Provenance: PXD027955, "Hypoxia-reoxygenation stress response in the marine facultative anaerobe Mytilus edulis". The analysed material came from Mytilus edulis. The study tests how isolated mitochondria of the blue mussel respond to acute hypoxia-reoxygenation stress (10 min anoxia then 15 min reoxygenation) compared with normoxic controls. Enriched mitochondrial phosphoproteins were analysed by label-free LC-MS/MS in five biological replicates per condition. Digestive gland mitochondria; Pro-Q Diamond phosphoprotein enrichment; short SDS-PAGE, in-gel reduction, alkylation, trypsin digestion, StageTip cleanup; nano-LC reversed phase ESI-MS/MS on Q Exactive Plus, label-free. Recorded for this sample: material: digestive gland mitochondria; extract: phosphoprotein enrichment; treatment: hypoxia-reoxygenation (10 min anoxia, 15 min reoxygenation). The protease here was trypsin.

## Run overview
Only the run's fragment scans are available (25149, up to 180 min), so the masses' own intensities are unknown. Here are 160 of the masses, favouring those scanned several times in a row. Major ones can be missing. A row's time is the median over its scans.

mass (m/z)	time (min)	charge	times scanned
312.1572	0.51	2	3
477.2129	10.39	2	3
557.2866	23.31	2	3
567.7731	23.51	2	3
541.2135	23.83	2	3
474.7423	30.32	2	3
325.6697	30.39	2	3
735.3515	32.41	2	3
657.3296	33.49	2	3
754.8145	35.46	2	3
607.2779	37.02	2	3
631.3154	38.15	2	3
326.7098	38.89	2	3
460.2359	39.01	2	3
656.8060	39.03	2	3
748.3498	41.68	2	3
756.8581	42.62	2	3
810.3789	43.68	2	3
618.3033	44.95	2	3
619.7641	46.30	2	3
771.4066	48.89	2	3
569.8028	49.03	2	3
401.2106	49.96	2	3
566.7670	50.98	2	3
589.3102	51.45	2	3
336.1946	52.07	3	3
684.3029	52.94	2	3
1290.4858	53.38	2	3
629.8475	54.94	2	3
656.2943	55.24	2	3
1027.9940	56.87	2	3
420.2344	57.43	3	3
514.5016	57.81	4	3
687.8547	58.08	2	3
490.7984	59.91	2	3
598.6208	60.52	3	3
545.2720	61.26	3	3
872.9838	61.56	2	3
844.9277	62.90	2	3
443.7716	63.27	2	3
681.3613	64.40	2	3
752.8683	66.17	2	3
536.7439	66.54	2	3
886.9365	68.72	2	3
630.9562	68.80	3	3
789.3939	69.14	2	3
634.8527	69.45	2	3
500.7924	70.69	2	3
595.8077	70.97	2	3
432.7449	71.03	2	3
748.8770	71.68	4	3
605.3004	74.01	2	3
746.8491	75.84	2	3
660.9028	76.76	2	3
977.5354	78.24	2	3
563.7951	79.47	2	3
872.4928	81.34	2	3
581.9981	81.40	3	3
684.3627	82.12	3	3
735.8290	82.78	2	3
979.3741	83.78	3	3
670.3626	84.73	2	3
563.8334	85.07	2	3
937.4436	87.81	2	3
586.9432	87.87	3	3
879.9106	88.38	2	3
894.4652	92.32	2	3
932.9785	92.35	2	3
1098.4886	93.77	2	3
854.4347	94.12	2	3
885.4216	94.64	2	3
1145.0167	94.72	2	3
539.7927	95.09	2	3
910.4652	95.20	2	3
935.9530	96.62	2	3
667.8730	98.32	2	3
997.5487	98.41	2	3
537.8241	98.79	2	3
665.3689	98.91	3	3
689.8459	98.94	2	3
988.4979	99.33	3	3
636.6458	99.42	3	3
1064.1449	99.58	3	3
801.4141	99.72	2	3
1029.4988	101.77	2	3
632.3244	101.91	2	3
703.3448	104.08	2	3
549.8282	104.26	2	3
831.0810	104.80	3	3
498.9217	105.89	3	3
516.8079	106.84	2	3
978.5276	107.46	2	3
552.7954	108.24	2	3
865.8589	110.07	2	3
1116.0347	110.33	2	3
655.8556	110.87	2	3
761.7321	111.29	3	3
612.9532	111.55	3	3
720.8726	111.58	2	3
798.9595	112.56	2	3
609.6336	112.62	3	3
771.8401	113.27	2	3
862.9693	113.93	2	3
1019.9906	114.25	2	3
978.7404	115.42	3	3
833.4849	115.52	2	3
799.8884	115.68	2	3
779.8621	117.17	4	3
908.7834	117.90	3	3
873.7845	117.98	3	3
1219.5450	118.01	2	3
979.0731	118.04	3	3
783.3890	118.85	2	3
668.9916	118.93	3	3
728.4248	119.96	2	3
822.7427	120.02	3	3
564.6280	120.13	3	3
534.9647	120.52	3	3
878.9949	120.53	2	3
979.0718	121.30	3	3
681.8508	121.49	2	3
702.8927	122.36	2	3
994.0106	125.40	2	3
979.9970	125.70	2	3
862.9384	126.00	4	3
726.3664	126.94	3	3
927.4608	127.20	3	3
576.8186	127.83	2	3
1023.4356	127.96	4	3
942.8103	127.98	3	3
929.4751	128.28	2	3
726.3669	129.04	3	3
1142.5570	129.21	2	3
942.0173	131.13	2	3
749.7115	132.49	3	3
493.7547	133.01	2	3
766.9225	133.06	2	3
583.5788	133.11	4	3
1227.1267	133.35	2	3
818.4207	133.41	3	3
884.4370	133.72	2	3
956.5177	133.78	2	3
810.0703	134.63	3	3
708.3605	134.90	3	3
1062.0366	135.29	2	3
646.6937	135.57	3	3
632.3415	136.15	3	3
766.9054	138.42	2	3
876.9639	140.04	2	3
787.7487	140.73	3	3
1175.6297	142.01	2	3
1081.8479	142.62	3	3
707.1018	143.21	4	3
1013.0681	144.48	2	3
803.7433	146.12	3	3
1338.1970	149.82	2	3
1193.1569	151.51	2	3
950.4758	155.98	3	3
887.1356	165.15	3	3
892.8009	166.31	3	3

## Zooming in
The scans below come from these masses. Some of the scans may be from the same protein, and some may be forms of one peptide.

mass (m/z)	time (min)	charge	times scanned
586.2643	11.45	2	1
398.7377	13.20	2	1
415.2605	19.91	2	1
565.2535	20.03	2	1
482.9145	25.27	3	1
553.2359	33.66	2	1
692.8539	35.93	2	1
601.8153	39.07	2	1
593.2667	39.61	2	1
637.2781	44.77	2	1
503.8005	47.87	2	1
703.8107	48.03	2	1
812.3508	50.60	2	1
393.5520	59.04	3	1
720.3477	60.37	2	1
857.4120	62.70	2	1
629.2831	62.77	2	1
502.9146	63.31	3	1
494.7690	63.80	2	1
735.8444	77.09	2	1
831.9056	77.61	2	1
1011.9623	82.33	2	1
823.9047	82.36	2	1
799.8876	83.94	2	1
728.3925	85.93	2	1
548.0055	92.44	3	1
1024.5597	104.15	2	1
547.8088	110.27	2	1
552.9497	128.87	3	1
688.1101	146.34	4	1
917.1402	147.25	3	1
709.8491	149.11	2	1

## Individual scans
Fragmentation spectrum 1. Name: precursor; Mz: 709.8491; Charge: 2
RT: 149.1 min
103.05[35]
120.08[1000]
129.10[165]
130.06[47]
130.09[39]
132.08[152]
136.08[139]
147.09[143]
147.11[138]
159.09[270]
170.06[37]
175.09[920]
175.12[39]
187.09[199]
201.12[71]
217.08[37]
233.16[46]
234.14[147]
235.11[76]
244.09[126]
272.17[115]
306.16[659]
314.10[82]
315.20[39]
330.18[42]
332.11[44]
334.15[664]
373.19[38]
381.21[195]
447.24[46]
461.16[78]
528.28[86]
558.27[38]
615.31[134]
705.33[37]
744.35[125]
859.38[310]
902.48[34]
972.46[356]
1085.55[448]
Labelled peaks: 147.11 y1 +K, 234.14 y2 +S, 381.21 y3 +F, 528.28 y4 +F, 615.31 y5 +S, 744.35 y6 +E, 859.38 y7 +D, 972.46 y8 +L, 1085.55 y9 +L, 334.15 b2 +FW, 447.24 b3 +L, 129.10 y1-18, 130.09 y1-17, 306.16 a2, 217.08 internal ES, 235.11 internal SF, 314.10 internal DES-18, 332.11 internal DES, 120.08 Imm-F, 159.09 Imm-W
Hits:
- FWLLDESFFSK, 0.90

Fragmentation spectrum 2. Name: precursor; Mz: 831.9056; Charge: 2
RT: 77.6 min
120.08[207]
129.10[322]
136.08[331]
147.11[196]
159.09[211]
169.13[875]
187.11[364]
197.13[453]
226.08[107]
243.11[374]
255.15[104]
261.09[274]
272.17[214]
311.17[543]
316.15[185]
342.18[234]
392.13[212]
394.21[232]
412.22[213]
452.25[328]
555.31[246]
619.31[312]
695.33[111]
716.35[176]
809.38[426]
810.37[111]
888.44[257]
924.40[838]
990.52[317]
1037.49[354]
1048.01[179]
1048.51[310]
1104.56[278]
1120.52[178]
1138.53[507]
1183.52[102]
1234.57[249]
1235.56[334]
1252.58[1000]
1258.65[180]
Labelled peaks: none made
Hits: no reliable match

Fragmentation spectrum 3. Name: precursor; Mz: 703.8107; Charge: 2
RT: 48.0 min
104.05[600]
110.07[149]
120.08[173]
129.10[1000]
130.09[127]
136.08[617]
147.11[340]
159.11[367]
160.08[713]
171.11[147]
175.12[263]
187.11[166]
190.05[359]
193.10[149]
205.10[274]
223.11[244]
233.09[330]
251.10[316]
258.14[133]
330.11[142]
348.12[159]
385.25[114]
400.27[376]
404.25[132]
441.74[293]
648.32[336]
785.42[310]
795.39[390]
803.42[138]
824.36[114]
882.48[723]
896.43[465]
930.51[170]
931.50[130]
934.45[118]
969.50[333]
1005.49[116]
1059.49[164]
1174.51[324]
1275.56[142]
Labelled peaks: 147.11 y1 +K, 404.25 y3 +KE, 648.32 y5 +ED, 795.39 y6 +F, 896.43 y7 +T, 1059.49 y8 +Y, 1174.51 y9 +D, 1275.56 y10 +T, 233.09 b2 +MT, 348.12 b3 +D, 129.10 y1-18, 130.09 y1-17, 258.14 y2-18, 330.11 b3-18, 205.10 a2, 104.05 Imm-M, 120.08 Imm-F, 136.08 Imm-Y
Hits:
- MTDYTFEDKEK, 0.99

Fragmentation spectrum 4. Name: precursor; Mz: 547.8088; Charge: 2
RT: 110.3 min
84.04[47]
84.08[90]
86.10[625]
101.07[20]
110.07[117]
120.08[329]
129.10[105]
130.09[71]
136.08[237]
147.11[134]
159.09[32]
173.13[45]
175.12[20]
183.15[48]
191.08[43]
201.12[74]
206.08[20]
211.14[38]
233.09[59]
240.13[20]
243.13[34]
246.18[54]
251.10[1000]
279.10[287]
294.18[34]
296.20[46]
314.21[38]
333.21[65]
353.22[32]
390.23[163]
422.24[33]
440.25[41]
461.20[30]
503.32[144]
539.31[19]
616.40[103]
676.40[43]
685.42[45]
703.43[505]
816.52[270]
Labelled peaks: 147.11 y1 +K, 246.18 y2 +V, 333.21 y3 +S, 390.23 y4 +G, 503.32 y5 +L, 616.40 y6 +L, 703.43 y7 +S, 816.52 y8 +I, 279.10 b2 +DY, 129.10 y1-18, 130.09 y1-17, 685.42 y7-18, 461.20 b4-18, 251.10 a2, 173.13 internal IS-28, 201.12 internal IS, 296.20 internal ISL-18, 314.21 internal ISL, 84.08 Imm-K-17, 86.10 Imm-L/I, 136.08 Imm-Y
Hits:
- DYISLLGSVK, 0.99

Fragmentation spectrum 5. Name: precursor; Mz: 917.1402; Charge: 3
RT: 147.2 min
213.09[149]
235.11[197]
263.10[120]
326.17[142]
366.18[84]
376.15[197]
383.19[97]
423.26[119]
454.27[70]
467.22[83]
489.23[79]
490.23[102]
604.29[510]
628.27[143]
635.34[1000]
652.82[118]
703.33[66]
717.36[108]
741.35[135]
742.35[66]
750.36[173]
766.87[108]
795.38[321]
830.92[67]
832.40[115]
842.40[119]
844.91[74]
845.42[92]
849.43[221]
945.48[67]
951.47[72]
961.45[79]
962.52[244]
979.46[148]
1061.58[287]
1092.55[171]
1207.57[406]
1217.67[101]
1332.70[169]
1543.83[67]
Labelled peaks: 423.26 y3 +YLK, 635.34 y5 +PD, 750.36 y6 +D, 849.43 y7 +V, 962.52 y8 +L, 1061.58 y9 +V, 1217.67 y11 +GV, 1332.70 y12 +D, 263.10 b2 +DF, 628.27 b5 +IDH, 741.35 b6 +I, 842.40 b7 +T, 979.46 b8 +H, 490.23 b8^2+, 1092.55 b9 +I, 1207.57 b10 +D, 604.29 b10^2+, 652.82 b11^2+ +P, 766.87 b13^2+ +ID, 795.38 b14^2+ +G, 844.91 b15^2+ +V, 961.45 b8-18, 235.11 a2, 213.09 internal DP, 326.17 internal IDP, 366.18 internal IDH, 376.15 internal PDY, 383.19 internal PIDG, 467.22 internal DHIT, 489.23 internal PDYL, 845.42 b15^2+ iso1
Hits:
- DFIDHITHIDPIDGVVLVDPDYLK, 0.99

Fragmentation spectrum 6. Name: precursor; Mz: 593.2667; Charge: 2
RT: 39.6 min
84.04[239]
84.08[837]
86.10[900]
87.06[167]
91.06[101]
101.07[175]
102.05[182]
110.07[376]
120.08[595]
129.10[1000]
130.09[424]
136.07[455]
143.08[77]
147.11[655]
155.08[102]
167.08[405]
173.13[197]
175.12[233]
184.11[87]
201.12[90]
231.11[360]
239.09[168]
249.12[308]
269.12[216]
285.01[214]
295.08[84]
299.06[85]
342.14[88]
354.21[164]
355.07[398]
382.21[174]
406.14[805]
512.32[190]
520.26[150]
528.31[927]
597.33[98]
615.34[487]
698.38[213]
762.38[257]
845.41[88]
Labelled peaks: 147.11 y1 +K, 528.31 y5, 615.34 y6 +S, 762.38 y7 +M[Oxidation], 129.10 y1-18, 130.09 y1-17, 597.33 y6-18, 698.38 y7-64, 406.14 b3-18, 102.05 a1, 249.12 a2, 155.08 internal PG, 269.12 internal PGN, 295.08 internal M[Oxidation]M[Oxidation], 382.21 internal PGNI, 84.04 Imm-E-18, 84.08 Imm-K-17, 86.10 Imm-L/I, 87.06 Imm-N, 120.08 Imm-F
Hits:
- EFM[Oxidation]M[Oxidation]SPGNIK, 0.90

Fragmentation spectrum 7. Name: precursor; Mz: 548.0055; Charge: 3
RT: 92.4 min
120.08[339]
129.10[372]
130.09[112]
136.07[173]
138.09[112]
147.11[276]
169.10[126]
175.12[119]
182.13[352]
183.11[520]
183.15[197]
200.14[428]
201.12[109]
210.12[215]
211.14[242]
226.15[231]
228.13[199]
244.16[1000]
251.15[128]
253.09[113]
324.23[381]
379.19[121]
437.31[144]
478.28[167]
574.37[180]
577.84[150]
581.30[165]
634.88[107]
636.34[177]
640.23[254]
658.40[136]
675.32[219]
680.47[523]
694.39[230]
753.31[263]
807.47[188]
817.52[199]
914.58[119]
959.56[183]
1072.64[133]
Labelled peaks: 147.11 y1 +K, 244.16 y2 +P, 680.47 y6, 817.52 y7 +H, 658.40 y13^2+, 228.13 b2 +QV, 129.10 y1-18, 130.09 y1-17, 226.15 y2-18, 210.12 b2-18, 581.30 b7-18, 694.39 b8-18, 807.47 b9-18, 577.84 b12-18^2+, 200.14 a2, 183.15 internal PI-28, 211.14 internal PI, 251.15 internal LH, 324.23 internal PIL, 437.31 internal PILL
Hits:
- QVVSAGGLLHPILLPK, 0.90

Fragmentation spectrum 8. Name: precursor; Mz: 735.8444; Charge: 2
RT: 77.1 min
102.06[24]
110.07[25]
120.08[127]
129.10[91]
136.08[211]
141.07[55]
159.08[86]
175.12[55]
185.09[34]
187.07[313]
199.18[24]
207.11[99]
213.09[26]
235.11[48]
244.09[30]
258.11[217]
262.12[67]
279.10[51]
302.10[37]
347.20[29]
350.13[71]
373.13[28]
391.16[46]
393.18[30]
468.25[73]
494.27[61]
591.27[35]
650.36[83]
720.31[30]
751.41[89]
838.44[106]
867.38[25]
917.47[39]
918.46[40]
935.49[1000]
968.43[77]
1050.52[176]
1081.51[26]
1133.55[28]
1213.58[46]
Labelled peaks: 175.12 y1 +R, 347.20 y3 +TA, 494.27 y4 +F, 650.36 y6 +GV, 751.41 y7 +T, 838.44 y8 +S, 935.49 y9 +P, 468.25 y9^2+, 1050.52 y10 +D, 1213.58 y11 +Y, 187.07 b2 +GE, 258.11 b3 +A, 918.46 y9-17, 159.08 a2, 185.09 internal PS, 207.11 internal AY-28, 213.09 internal DP, 235.11 internal AY, 279.10 internal YD, 350.13 internal AYD, 102.06 Imm-E, 120.08 Imm-F, 136.08 Imm-Y
Hits:
- GEAYDPSTGVFTAR, 0.99

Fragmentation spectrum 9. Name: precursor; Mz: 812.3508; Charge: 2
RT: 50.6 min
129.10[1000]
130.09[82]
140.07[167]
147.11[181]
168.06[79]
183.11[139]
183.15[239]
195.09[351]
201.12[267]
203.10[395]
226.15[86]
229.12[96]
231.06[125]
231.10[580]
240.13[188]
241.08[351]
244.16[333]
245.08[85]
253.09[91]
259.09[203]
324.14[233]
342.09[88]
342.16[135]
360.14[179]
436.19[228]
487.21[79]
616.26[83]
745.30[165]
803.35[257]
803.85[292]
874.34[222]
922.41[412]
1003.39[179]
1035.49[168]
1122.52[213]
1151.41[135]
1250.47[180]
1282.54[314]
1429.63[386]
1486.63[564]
Labelled peaks: 436.19 y3 +C[Carbamidomethyl]TR, 922.41 y8, 1035.49 y9 +L, 1122.52 y10 +S, 1282.54 y11 +C[Carbamidomethyl], 1429.63 y12 +F, 1486.63 y13 +G, 195.09 b2 +HG, 342.16 b3 +F, 324.14 b3-18, 803.35 parent-18^2+, 803.85 parent-17^2+
Hits:
- HGFC[Carbamidomethyl]SLGTNVDC[Carbamidomethyl]TR, 0.99

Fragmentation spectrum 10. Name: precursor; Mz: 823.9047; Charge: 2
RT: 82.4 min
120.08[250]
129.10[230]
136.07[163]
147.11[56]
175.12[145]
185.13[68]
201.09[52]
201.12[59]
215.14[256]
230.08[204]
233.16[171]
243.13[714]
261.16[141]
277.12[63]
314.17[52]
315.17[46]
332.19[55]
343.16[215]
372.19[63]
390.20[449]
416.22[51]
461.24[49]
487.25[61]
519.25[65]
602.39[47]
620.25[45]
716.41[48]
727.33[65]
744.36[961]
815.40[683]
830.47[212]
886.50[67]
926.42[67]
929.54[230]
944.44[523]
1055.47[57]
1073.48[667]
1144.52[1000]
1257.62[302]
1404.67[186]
Labelled peaks: 175.12 y1 +R, 519.25 y4 +ESQ, 744.36 y6 +PQ, 815.40 y7 +A, 944.44 y8 +E, 1073.48 y9 +E, 1144.52 y10 +A, 1404.67 y12 +FL, 243.13 b2 +IE, 390.20 b3 +F, 727.33 y6-17, 926.42 y8-18, 1055.47 y9-18, 372.19 b3-18, 215.14 a2, 185.13 internal LA, 201.09 internal AE, 233.16 internal FL-28, 261.16 internal FL, 277.12 internal EF, 314.17 internal LAE, 332.19 internal FLA, 461.24 internal EFLA, 120.08 Imm-F
Hits:
- IEFLAEEAPQESQR, 0.98

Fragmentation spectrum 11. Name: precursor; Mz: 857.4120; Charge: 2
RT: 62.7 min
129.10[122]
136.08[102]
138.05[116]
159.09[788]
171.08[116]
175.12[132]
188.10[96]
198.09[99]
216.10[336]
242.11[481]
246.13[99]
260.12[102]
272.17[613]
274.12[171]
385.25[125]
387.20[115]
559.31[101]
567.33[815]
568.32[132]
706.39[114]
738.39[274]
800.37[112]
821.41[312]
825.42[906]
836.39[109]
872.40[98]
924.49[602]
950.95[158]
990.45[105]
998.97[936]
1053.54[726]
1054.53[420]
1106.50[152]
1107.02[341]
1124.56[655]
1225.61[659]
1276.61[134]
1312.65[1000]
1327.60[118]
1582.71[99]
Labelled peaks: 175.12 y1 +R, 272.17 y2 +P, 567.33 y5 +PPT, 738.39 y7 +GN, 825.42 y8 +S, 924.49 y9 +V, 1053.54 y10 +E, 1124.56 y11 +A, 1225.61 y12 +T, 1312.65 y13 +S, 216.10 b2 +NT, 198.09 b2-18, 188.10 a2, 242.11 internal STA-18, 260.12 internal STA, 274.12 internal WS, 159.09 Imm-W
Hits:
- NTWSTAEVSGNPPTPR, 0.99

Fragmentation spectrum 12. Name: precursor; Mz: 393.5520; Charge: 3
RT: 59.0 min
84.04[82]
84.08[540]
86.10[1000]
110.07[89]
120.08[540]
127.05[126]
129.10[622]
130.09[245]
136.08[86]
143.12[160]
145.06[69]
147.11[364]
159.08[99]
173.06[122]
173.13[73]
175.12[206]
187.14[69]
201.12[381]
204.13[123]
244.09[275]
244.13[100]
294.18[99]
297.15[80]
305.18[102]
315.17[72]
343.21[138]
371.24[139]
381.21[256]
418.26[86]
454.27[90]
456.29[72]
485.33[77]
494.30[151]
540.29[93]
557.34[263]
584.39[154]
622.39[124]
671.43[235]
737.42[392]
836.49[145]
Labelled peaks: 147.11 y1 +K, 294.18 y2 +F, 381.21 y3 +S, 494.30 y4 +I, 622.39 y5 +K, 737.42 y6 +D, 836.49 y7 +V, 454.27 y8^2+ +A, 540.29 y10^2+ +GD, 130.09 y1-17, 129.10 a2, 244.13 a3, 145.06 internal GD-28, 173.06 internal GD, 173.13 internal IS-28, 201.12 internal IS, 244.09 internal GDA, 84.08 Imm-K-17, 86.10 Imm-L/I, 120.08 Imm-F
Hits:
- VGDAVDKISFK, 0.99

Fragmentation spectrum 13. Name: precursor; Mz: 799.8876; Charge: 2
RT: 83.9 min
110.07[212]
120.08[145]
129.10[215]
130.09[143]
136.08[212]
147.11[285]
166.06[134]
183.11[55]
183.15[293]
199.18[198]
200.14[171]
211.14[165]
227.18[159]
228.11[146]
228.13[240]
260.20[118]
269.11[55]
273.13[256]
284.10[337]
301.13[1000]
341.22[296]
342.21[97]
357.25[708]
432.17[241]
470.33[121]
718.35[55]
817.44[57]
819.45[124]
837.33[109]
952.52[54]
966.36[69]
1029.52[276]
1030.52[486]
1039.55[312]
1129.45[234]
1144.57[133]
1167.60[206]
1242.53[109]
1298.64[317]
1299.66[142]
Labelled peaks: 147.11 y1 +K, 260.20 y2 +I, 357.25 y3 +P, 470.33 y4 +I, 819.45 y7 +GYE, 1167.60 y10 +SNF, 1298.64 y11 +M, 718.35 y12^2+ +H, 301.13 b2 +YH, 432.17 b3 +M, 837.33 b7, 1242.53 b10 +YEI, 129.10 y1-18, 130.09 y1-17, 273.13 a2, 183.15 internal IP-28, 211.14 internal IP, 269.11 internal HM, 110.07 Imm-H, 120.08 Imm-F, 136.08 Imm-Y
Hits:
- YHMSNFGYEIPIK, 0.99

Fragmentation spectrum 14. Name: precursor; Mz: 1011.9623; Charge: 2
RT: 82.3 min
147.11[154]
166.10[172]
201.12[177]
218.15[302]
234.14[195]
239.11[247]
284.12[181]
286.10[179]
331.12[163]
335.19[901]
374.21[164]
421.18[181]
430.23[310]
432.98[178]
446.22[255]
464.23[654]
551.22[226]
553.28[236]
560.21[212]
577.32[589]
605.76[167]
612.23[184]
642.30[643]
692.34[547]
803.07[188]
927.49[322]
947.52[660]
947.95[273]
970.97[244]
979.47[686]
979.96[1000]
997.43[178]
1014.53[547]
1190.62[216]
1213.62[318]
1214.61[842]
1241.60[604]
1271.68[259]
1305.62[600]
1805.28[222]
Labelled peaks: none made
Hits: none found

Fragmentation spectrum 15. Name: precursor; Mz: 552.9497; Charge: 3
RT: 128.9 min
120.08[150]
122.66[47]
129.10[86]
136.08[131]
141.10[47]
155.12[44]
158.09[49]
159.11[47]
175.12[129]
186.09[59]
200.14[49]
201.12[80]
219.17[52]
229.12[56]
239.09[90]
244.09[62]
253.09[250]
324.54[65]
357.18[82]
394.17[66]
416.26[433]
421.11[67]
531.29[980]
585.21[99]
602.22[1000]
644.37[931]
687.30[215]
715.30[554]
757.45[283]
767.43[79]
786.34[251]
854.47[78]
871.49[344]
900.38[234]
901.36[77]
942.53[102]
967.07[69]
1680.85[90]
Labelled peaks: 175.12 y1 +R, 416.26 y3 +QI, 531.29 y4 +D, 644.37 y5 +L, 757.45 y6 +L, 871.49 y7 +N, 942.53 y8 +A, 253.09 b2 +HD, 602.22 b5 +AYD, 715.30 b6 +I, 786.34 b7 +A, 900.38 b8 +N, 158.09 y1-17, 854.47 y7-17, 687.30 a6, 186.09 internal AN, 201.12 internal DI-28, 229.12 internal DI, 244.09 internal DQ, 357.18 internal LDQ, 136.08 Imm-Y
Hits:
- HDAYDIANLLDQIR, 0.99

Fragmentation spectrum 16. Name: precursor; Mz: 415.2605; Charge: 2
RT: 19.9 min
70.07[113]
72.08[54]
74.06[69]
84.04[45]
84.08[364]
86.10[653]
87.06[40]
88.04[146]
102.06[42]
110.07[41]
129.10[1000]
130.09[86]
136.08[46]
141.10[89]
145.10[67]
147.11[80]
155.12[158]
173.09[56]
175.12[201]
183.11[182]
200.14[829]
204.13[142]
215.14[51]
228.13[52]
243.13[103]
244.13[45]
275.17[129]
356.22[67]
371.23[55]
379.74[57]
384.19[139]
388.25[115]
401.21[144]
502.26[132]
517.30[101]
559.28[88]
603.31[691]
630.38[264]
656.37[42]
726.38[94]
Labelled peaks: 147.11 y1 +K, 204.13 y2 +G, 275.17 y3 +A, 388.25 y4 +L, 517.30 y5 +E, 630.38 y6 +L, 379.74 y7^2+ +K, 200.14 b2 +AK, 129.10 y1-18, 130.09 y1-17, 371.23 y4-17, 183.11 b2-17, 356.22 internal LEL, 84.04 Imm-E-18, 84.08 Imm-K-17, 86.10 Imm-L/I, 102.06 Imm-E
Hits:
- AKLELAGK, 0.99

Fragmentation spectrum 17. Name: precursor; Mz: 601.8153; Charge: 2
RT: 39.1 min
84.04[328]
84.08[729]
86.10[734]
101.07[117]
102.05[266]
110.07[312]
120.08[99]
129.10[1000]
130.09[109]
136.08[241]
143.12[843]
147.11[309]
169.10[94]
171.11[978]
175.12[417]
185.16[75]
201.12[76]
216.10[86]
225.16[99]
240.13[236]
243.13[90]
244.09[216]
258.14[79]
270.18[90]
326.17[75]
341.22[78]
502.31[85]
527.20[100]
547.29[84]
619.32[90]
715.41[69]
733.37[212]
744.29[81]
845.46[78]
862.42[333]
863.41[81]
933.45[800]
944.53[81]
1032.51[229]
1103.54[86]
Labelled peaks: 147.11 y1 +K, 619.32 y5, 733.37 y6 +N, 862.42 y7 +E, 933.45 y8 +A, 1032.51 y9 +V, 1103.54 y10 +A, 171.11 b2 +VA, 270.18 b3 +V, 341.22 b4 +A, 129.10 y1-18, 130.09 y1-17, 258.14 y2-18, 143.12 a2, 216.10 internal NT, 243.13 internal EI, 244.09 internal EN, 84.04 Imm-E-18, 84.08 Imm-K-17, 86.10 Imm-L/I, 102.05 Imm-E
Hits:
- VAVAENTEIEK, 0.99

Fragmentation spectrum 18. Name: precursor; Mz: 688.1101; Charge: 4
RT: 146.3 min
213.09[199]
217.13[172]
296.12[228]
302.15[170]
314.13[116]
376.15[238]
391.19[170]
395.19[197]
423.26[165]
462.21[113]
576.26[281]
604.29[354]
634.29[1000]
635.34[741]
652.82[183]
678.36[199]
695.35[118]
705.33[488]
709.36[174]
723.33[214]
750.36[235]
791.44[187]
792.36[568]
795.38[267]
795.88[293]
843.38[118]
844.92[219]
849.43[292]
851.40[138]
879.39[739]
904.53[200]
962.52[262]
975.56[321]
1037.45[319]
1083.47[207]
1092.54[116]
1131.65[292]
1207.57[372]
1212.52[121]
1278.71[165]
The same neutral mass as scan 5, in a different charge state. Shared peaks include scan 5's b11^2+, b14^2+, b15^2+, y3, y5, y6, y7 and y8.
Labelled peaks: 423.26 y3 +YLK, 635.34 y5 +PD, 750.36 y6 +D, 849.43 y7 +V, 962.52 y8 +L, 1092.54 b9, 1207.57 b10 +D, 604.29 b10^2+, 652.82 b11^2+ +P, 709.36 b12^2+ +I, 795.38 b14^2+ +DG, 844.92 b15^2+ +V, 376.15 internal PDY, 795.88 b14^2+ iso1
Hits:
- DFIDHITHIDPIDGVVLVDPDYLK, 0.90

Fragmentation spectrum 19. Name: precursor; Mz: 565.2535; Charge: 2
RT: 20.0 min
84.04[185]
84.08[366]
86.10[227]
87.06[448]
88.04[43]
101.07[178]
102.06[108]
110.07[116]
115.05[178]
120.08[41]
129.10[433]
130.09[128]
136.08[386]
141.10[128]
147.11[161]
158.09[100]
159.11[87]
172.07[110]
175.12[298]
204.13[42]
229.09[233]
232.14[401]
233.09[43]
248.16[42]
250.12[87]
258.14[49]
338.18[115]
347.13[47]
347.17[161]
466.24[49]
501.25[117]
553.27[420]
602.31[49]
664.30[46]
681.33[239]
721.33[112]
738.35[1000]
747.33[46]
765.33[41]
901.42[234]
Labelled peaks: 175.12 y1 +R, 338.18 y2 +Y, 466.24 y3 +Q, 553.27 y4 +S, 681.33 y5 +Q, 738.35 y6 +G, 901.42 y7 +Y, 115.05 b2 +GG, 229.09 b3 +N, 158.09 y1-17, 664.30 y5-17, 721.33 y6-17, 87.06 a2, 172.07 internal GN, 84.04 Imm-Q-17, 101.07 Imm-Q, 136.08 Imm-Y
Hits:
- GGNYGQSQYR, 0.99

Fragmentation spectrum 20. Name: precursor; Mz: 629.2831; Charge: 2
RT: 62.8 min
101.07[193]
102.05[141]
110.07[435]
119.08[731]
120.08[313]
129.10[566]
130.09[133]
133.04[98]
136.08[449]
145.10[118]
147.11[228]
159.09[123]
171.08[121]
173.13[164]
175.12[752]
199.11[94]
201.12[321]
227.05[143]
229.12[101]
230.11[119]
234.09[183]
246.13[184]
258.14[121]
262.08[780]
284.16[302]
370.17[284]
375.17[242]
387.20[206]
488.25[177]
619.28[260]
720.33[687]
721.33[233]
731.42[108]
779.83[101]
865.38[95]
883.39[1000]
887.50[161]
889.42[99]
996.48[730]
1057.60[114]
Labelled peaks: 175.12 y1 +R, 387.20 y3 +PD, 488.25 y4 +T, 619.28 y5 +M, 720.33 y6 +T, 883.39 y7 +Y, 996.48 y8 +L, 262.08 b2 +TC[Carbamidomethyl], 375.17 b3 +L, 370.17 y3-17, 865.38 y7-18, 234.09 a2, 199.11 internal TP, 133.04 Imm-C(cam), 136.08 Imm-Y
Hits:
- TC[Carbamidomethyl]LYTMTPDR, 0.99

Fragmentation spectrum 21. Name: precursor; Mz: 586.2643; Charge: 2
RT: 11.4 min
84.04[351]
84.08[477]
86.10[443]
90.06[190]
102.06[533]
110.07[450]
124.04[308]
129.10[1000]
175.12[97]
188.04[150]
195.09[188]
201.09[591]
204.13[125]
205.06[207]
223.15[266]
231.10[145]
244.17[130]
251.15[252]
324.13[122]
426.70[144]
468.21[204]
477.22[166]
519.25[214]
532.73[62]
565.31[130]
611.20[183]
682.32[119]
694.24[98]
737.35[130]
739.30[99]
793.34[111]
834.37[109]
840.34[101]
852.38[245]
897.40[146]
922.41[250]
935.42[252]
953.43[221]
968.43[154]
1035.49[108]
Labelled peaks: 90.06 y1 +A, 565.31 b5, 737.35 b7 +GD, 852.38 b8 +D, 426.70 b8^2+, 953.43 b9 +T, 477.22 b9^2+, 201.09 y2-18, 834.37 b8-18, 935.42 b9-18, 468.21 b9-18^2+, 532.73 b10-18^2+, 324.13 internal GHE, 84.04 Imm-E-18, 84.08 Imm-K-17, 86.10 Imm-L/I, 102.06 Imm-E, 110.07 Imm-H
Hits:
- LKGHEGDDTEA, 0.98

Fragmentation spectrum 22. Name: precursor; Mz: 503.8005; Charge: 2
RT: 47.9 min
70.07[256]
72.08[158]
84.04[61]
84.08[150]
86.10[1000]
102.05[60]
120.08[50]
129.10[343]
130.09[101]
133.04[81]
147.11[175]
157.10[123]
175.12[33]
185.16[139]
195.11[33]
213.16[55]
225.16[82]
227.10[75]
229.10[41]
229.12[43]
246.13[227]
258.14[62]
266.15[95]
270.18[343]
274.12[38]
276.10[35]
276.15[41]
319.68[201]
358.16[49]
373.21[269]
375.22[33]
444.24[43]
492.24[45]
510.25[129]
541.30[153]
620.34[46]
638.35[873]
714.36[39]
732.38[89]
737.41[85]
Labelled peaks: 147.11 y1 +K, 276.15 y2 +E, 373.21 y3 +P, 444.24 y4 +A, 541.30 y5 +P, 638.35 y6 +P, 319.68 y6^2+, 737.41 y7 +V, 157.10 b2 +GV, 270.18 b3 +I, 130.09 y1-17, 258.14 y2-18, 620.34 y6-18, 129.10 a2, 185.16 internal VI-28, 195.11 internal PP, 213.16 internal VI, 227.10 internal PE, 266.15 internal PPA, 492.24 internal PPAPE, 70.07 Imm-P, 72.08 Imm-V, 84.04 Imm-E-18, 84.08 Imm-K-17, 86.10 Imm-L/I, 102.05 Imm-E
Hits:
- GVIVPPAPEK, 0.99

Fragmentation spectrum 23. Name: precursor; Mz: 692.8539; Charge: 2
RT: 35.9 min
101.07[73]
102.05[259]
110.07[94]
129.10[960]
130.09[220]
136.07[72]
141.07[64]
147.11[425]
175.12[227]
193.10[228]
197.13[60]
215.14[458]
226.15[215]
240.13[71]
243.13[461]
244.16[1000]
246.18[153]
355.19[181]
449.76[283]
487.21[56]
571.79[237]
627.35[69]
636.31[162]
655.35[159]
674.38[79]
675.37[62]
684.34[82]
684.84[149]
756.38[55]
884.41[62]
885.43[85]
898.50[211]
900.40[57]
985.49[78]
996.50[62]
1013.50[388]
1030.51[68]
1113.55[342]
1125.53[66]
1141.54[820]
Labelled peaks: 147.11 y1 +K, 244.16 y2 +P, 898.50 y7, 449.76 y7^2+, 571.79 y9^2+ +ED, 636.31 y10^2+ +E, 243.13 b2 +LE, 487.21 b4 +ED, 756.38 b6 +IR, 885.43 b7 +E, 1013.50 b8 +Q, 1141.54 b9 +Q, 129.10 y1-18, 130.09 y1-17, 226.15 y2-18, 355.19 y3-17, 996.50 y8-17, 1125.53 y9-17, 215.14 a2, 985.49 a8, 1113.55 a9, 684.34 parent-17^2+, 101.07 Imm-Q, 102.05 Imm-E
Hits:
- LEEDIREQQPK, 0.99

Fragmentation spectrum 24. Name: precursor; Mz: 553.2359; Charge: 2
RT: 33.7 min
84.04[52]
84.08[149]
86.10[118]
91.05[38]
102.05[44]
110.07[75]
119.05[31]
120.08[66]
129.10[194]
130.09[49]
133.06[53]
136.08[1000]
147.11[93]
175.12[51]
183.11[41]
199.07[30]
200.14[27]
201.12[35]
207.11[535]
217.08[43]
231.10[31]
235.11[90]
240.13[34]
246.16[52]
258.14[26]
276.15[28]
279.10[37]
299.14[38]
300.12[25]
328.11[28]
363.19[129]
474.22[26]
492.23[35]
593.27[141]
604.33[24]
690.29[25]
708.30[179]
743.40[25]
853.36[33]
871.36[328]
Labelled peaks: 147.11 y1 +K, 276.15 y2 +E, 363.19 y3 +S, 492.23 y4 +E, 593.27 y5 +T, 708.30 y6 +D, 871.36 y7 +Y, 235.11 b2 +AY, 129.10 y1-18, 130.09 y1-17, 258.14 y2-18, 474.22 y4-18, 690.29 y6-18, 853.36 y7-18, 207.11 a2, 199.07 internal DT-18, 217.08 internal DT, 231.10 internal TE, 279.10 internal YD, 84.04 Imm-E-18, 84.08 Imm-K-17, 102.05 Imm-E, 136.08 Imm-Y
Hits:
- AYYDTESEK, 0.99

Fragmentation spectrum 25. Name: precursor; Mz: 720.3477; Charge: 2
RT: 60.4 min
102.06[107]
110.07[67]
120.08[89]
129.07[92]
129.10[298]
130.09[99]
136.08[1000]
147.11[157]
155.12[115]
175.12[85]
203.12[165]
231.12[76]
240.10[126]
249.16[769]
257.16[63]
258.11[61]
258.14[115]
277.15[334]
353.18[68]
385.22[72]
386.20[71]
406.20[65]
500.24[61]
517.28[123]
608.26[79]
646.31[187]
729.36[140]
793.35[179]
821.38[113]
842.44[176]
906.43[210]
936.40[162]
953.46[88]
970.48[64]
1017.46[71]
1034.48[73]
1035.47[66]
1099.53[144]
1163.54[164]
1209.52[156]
Labelled peaks: 147.11 y1 +K, 517.28 y4 +NQQ, 646.31 y5 +E, 793.35 y6 +M[Oxidation], 906.43 y7 +L, 1034.48 y8 +Q, 1163.54 y9 +E, 277.15 b2 +YL, 406.20 b3 +E, 129.10 y1-18, 130.09 y1-17, 257.16 y2-18, 258.14 y2-17, 385.22 y3-18, 386.20 y3-17, 500.24 y4-17, 729.36 y6-64, 842.44 y7-64, 1017.46 y8-17, 1099.53 y9-64, 249.16 a2, 240.10 internal EQ-18, 258.11 internal EQ, 102.06 Imm-E, 136.08 Imm-Y
Hits:
- YLEQLM[Oxidation]ENQQK, 0.99
Likely co-fragmented peptide: VMSSVDNVC[Carbamidomethyl]C[Carbamidomethyl]IR (2+), giving 175.12 y1, 231.12 b2, 608.26 y4, 936.40 y7, 1035.47 y8, 1209.52 y10

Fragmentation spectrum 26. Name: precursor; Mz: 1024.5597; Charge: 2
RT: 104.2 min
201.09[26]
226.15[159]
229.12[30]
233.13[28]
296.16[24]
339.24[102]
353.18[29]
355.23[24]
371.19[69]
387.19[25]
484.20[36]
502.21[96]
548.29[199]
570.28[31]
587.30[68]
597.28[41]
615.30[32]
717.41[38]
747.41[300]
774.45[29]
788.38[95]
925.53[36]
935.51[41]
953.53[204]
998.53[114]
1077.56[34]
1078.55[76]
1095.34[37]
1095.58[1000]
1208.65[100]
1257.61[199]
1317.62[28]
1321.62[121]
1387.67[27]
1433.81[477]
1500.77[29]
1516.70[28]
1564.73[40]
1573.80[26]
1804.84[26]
Labelled peaks: 788.38 y7, 998.53 y9 +PL, 1095.58 y10 +P, 548.29 y10^2+, 1208.65 y11 +L, 1433.81 y13 +PK, 717.41 y13^2+, 387.19 b4, 502.21 b5 +D, 615.30 b6 +I, 953.53 b9 +PKL, 1077.56 y10-18, 1078.55 y10-17, 484.20 b5-18, 597.28 b6-18, 935.51 b9-18, 587.30 a6, 925.53 a9, 226.15 internal PK, 229.12 internal ID, 339.24 internal IPK
Hits:
- GTIDDIPKLPPLPGTETQR, 0.90

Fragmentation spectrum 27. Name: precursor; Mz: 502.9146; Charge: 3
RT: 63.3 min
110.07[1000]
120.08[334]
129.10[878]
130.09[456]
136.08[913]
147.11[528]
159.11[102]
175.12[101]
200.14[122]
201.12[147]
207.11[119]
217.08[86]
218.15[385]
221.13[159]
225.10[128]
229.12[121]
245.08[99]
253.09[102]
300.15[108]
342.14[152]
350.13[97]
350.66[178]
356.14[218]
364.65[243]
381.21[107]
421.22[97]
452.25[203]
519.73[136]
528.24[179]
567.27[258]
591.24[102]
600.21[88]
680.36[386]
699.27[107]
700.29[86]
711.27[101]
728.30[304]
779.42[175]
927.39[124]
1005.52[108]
Labelled peaks: 147.11 y1 +K, 218.15 y2 +A, 381.21 y3 +Y, 452.25 y4 +A, 567.27 y5 +D, 680.36 y6 +I, 779.42 y7 +V, 591.24 b5, 728.30 b6 +H, 364.65 b6^2+, 528.24 b9^2+ +VID, 129.10 y1-18, 130.09 y1-17, 200.14 y2-18, 201.12 y2-17, 356.14 b3-17, 711.27 b6-17, 519.73 b9-17^2+, 217.08 internal DE-28, 225.10 internal SH, 229.12 internal ID, 245.08 internal DE, 300.15 internal IDA, 350.13 internal DAY, 110.07 Imm-H, 136.08 Imm-Y
Hits:
- KDEMSHVIDAYAK, 0.99

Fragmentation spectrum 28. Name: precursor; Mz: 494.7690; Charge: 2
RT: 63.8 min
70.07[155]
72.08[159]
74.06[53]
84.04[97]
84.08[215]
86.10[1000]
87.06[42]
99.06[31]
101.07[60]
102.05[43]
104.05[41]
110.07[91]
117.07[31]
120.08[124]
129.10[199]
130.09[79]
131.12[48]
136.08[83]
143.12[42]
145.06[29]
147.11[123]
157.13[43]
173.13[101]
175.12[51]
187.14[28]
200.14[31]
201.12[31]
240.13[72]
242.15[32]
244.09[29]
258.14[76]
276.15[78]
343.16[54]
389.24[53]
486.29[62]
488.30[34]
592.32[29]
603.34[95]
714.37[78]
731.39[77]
Labelled peaks: 147.11 y1 +K, 276.15 y2 +E, 389.24 y3 +I, 488.30 y4 +V, 603.34 y5 +D, 731.39 y6 +Q, 145.06 b2 +GS, 258.14 b3 +L, 129.10 y1-18, 130.09 y1-17, 714.37 y6-17, 240.13 b3-18, 117.07 a2, 173.13 internal SL-28, 201.12 internal SL, 242.15 internal LQ, 244.09 internal QD, 343.16 internal QDV, 72.08 Imm-V, 84.04 Imm-E-18, 84.08 Imm-K-17, 86.10 Imm-L/I, 101.07 Imm-Q, 102.05 Imm-E
Hits:
- GSLQDVIEK, 0.99

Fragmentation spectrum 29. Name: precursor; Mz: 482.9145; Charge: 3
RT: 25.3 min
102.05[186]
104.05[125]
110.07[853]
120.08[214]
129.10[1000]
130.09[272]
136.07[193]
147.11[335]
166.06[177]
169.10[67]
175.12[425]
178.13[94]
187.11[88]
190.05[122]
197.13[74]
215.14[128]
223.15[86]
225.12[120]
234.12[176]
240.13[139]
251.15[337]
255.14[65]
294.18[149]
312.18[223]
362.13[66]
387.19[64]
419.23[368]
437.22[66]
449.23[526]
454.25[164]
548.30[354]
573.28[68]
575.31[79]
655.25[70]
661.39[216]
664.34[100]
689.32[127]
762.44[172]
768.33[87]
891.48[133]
Labelled peaks: 175.12 y1 +R, 312.18 y2 +H, 449.23 y3 +H, 225.12 y3^2+, 548.30 y4 +V, 661.39 y5 +L, 762.44 y6 +T, 891.48 y7 +E, 251.15 b2 +LH, 768.33 b7-18, 223.15 a2, 197.13 internal TL-18, 215.14 internal TL, 362.13 internal MET, 102.05 Imm-E, 104.05 Imm-M, 110.07 Imm-H
Hits:
- LHSSMETLVHHR, 0.99

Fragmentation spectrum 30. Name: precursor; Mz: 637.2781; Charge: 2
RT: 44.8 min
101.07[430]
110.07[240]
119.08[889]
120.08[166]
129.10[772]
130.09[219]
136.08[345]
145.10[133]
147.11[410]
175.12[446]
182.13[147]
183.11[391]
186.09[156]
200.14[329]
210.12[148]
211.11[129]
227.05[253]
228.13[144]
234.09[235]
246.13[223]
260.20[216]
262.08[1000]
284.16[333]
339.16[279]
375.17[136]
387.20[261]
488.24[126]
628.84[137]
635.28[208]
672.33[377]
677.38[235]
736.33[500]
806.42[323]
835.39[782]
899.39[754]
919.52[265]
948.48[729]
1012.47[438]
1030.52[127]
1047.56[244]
Relative to scan 20, this peptide measures about 15.99 Da heavier. Recurring here: that scan's b2, b3, y1, y3 and y4. Moved by the same mass: that scan's y5 to 635.28, y6 to 736.33, y7 to 899.39, y8 to 1012.47.
Labelled peaks: 175.12 y1 +R, 387.20 y3 +PD, 488.24 y4 +T, 635.28 y5 +M[Oxidation], 736.33 y6 +T, 899.39 y7 +Y, 1012.47 y8 +L, 262.08 b2 +TC[Carbamidomethyl], 375.17 b3 +L, 672.33 y6-64, 835.39 y7-64, 948.48 y8-64, 234.09 a2, 136.08 Imm-Y
Hits:
- TC[Carbamidomethyl]LYTM[Oxidation]TPDR, 0.99

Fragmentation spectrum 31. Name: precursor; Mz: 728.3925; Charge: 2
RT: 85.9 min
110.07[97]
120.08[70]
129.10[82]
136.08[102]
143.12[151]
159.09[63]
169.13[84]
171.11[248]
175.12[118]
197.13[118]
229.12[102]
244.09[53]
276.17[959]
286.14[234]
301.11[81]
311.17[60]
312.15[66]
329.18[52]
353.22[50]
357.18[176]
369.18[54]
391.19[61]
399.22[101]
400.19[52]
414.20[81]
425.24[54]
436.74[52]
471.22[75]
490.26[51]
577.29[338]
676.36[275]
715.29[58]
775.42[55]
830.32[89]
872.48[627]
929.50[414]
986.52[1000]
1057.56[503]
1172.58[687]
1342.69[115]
Labelled peaks: 175.12 y1 +R, 276.17 y2 +T, 391.19 y3 +D, 490.26 y4 +V, 577.29 y5 +S, 676.36 y6 +V, 775.42 y7 +V, 872.48 y8 +P, 436.74 y8^2+, 929.50 y9 +G, 986.52 y10 +G, 1057.56 y11 +A, 1172.58 y12 +D, 1342.69 y14 +GI, 171.11 b2 +IG, 399.22 b4 +ID, 143.12 a2, 169.13 internal PV-28, 197.13 internal PV, 229.12 internal ID, 244.09 internal DAG, 286.14 internal GID, 301.11 internal DAGG, 311.17 internal GGPV, 353.22 internal GPVV, 357.18 internal GIDA
Hits:
- IGIDAGGPVVSVDTR, 0.99

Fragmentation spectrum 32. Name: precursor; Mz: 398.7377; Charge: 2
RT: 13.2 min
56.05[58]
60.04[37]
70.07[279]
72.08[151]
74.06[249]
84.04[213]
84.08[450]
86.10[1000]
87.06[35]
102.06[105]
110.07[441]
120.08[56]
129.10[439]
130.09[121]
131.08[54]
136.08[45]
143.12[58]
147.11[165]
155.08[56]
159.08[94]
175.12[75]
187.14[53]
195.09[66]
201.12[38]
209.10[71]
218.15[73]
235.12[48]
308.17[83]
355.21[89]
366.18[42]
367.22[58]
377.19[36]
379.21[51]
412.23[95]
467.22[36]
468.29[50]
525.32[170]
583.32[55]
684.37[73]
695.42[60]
Labelled peaks: 147.11 y1 +K, 218.15 y2 +A, 355.21 y3 +H, 412.23 y4 +G, 525.32 y5 +L, 695.42 y7 +GI, 159.08 b2 +TG, 129.10 y1-18, 130.09 y1-17, 201.12 y2-17, 74.06 a1, 131.08 a2, 195.09 internal GH, 209.10 internal HA, 308.17 internal LGH, 379.21 internal LGHA, 84.08 Imm-K-17, 86.10 Imm-L/I, 110.07 Imm-H
Hits:
- TGILGHAK, 0.99

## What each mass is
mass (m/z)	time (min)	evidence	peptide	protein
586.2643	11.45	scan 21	LKGHEGDDTEA	ARRB (A0A8S3SSM3)
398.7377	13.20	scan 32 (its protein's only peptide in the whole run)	TGILGHAK	Thioredoxin domain-containing protein 9 (A0A8S3VSU9) (rests on one peptide)
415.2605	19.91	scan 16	AKLELAGK	Sorting nexin-2 (A0A8S3R6G4)
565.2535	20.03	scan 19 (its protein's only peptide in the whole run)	GGNYGQSQYR	EPS8 (A0A8S3PRT9) (rests on one peptide)
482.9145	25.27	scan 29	LHSSMETLVHHR	Sorting nexin-2 (A0A8S3R6G4)
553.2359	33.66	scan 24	AYYDTESEK	NPFR (A0A8S3QUR0)
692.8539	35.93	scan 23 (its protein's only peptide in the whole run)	LEEDIREQQPK	SLC7A4 (A0A8S3UUX1) (rests on one peptide)
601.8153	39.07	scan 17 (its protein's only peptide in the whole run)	VAVAENTEIEK	Uncharacterized protein (A0A8S3T8H3) (rests on one peptide)
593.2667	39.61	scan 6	EFM[Oxidation]M[Oxidation]SPGNIK	ARRB (A0A8S3SSM3)
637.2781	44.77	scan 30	TC[Carbamidomethyl]LYTM[Oxidation]TPDR	FAD dependent oxidoreductase domain-containing protein (A0A8S3QAD1)
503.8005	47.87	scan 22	GVIVPPAPEK	Sorting nexin-2 (A0A8S3R6G4)
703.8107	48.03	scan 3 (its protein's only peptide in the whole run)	MTDYTFEDKEK	AUP1 (A0A8S3TNL4) (rests on one peptide)
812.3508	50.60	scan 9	HGFC[Carbamidomethyl]SLGTNVDC[Carbamidomethyl]TR	Acetyl-CoA hydrolase/transferase N-terminal domain-containing protein (A0A8S3T9Y1)
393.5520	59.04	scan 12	VGDAVDKISFK	Sorting nexin-2 (A0A8S3R6G4)
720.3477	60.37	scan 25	YLEQLM[Oxidation]ENQQK	Sorting nexin-2 (A0A8S3R6G4)
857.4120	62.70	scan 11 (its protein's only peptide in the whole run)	NTWSTAEVSGNPPTPR	Rab9 effector protein with kelch motifs (A0A8S3V9R6) (rests on one peptide)
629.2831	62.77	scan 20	TC[Carbamidomethyl]LYTMTPDR	FAD dependent oxidoreductase domain-containing protein (A0A8S3QAD1)
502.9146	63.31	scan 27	KDEMSHVIDAYAK	FAD dependent oxidoreductase domain-containing protein (A0A8S3QAD1)
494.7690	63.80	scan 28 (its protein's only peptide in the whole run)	GSLQDVIEK	non-specific serine/threonine protein kinase (A0A8S3RVF7) (rests on one peptide)
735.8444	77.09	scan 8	GEAYDPSTGVFTAR	C1q domain-containing protein (A0A8S3TFF3)
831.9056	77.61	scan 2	unassigned	-
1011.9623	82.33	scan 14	unassigned	-
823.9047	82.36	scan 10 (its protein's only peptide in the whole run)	IEFLAEEAPQESQR	rhomboid protease (A0A8S3QQD3) (rests on one peptide)
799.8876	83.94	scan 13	YHMSNFGYEIPIK	Malectin-B,Malectin-A,Malectin (A0A8S3Q367)
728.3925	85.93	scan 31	IGIDAGGPVVSVDTR	FAD dependent oxidoreductase domain-containing protein (A0A8S3QAD1)
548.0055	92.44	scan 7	QVVSAGGLLHPILLPK	ALS2 (A0A8S3QYU3)
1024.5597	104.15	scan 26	GTIDDIPKLPPLPGTETQR	Malectin-B,Malectin-A,Malectin (A0A8S3Q367)
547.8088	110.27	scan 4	DYISLLGSVK	Sorting nexin-2 (A0A8S3R6G4)
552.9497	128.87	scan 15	HDAYDIANLLDQIR	non-specific serine/threonine protein kinase (A0A8S3S356)
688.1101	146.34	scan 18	DFIDHITHIDPIDGVVLVDPDYLK	ARRB (A0A8S3SSM3)
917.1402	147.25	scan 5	DFIDHITHIDPIDGVVLVDPDYLK	ARRB (A0A8S3SSM3)
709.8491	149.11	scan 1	FWLLDESFFSK	ALS2 (A0A8S3QYU3)

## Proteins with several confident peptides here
- Scans 1 and 7: 2 peptides of ALS2 (MEDL_15628, A0A8S3QYU3). These scans cover residues 919-934 and 979-989 of its 1109 residues.
- Scans 4, 12, 16, 22, 25 and 29: 6 peptides of Sorting nexin-2 (MEDL_19186, A0A8S3R6G4). These scans cover residues 174-183, 261-271, 296-307, 368-377, 405-412 and 466-476 of its 492 residues.
- Scans 5, 6, 18 and 21: 3 peptides of ARRB (MEDL_37092, A0A8S3SSM3). These scans cover residues 38-61, 201-210 and 415-425 of its 425 residues.
- Scans 13 and 26: 2 peptides of Malectin-B,Malectin-A,Malectin (MEDL_4312, A0A8S3Q367). These scans cover residues 99-111 and 210-228 of its 288 residues.
- Scans 20, 27, 30 and 31: 3 peptides of FAD dependent oxidoreductase domain-containing protein (MEDL_7710, A0A8S3QAD1). These scans cover residues 302-314, 475-489 and 521-530 of its 615 residues.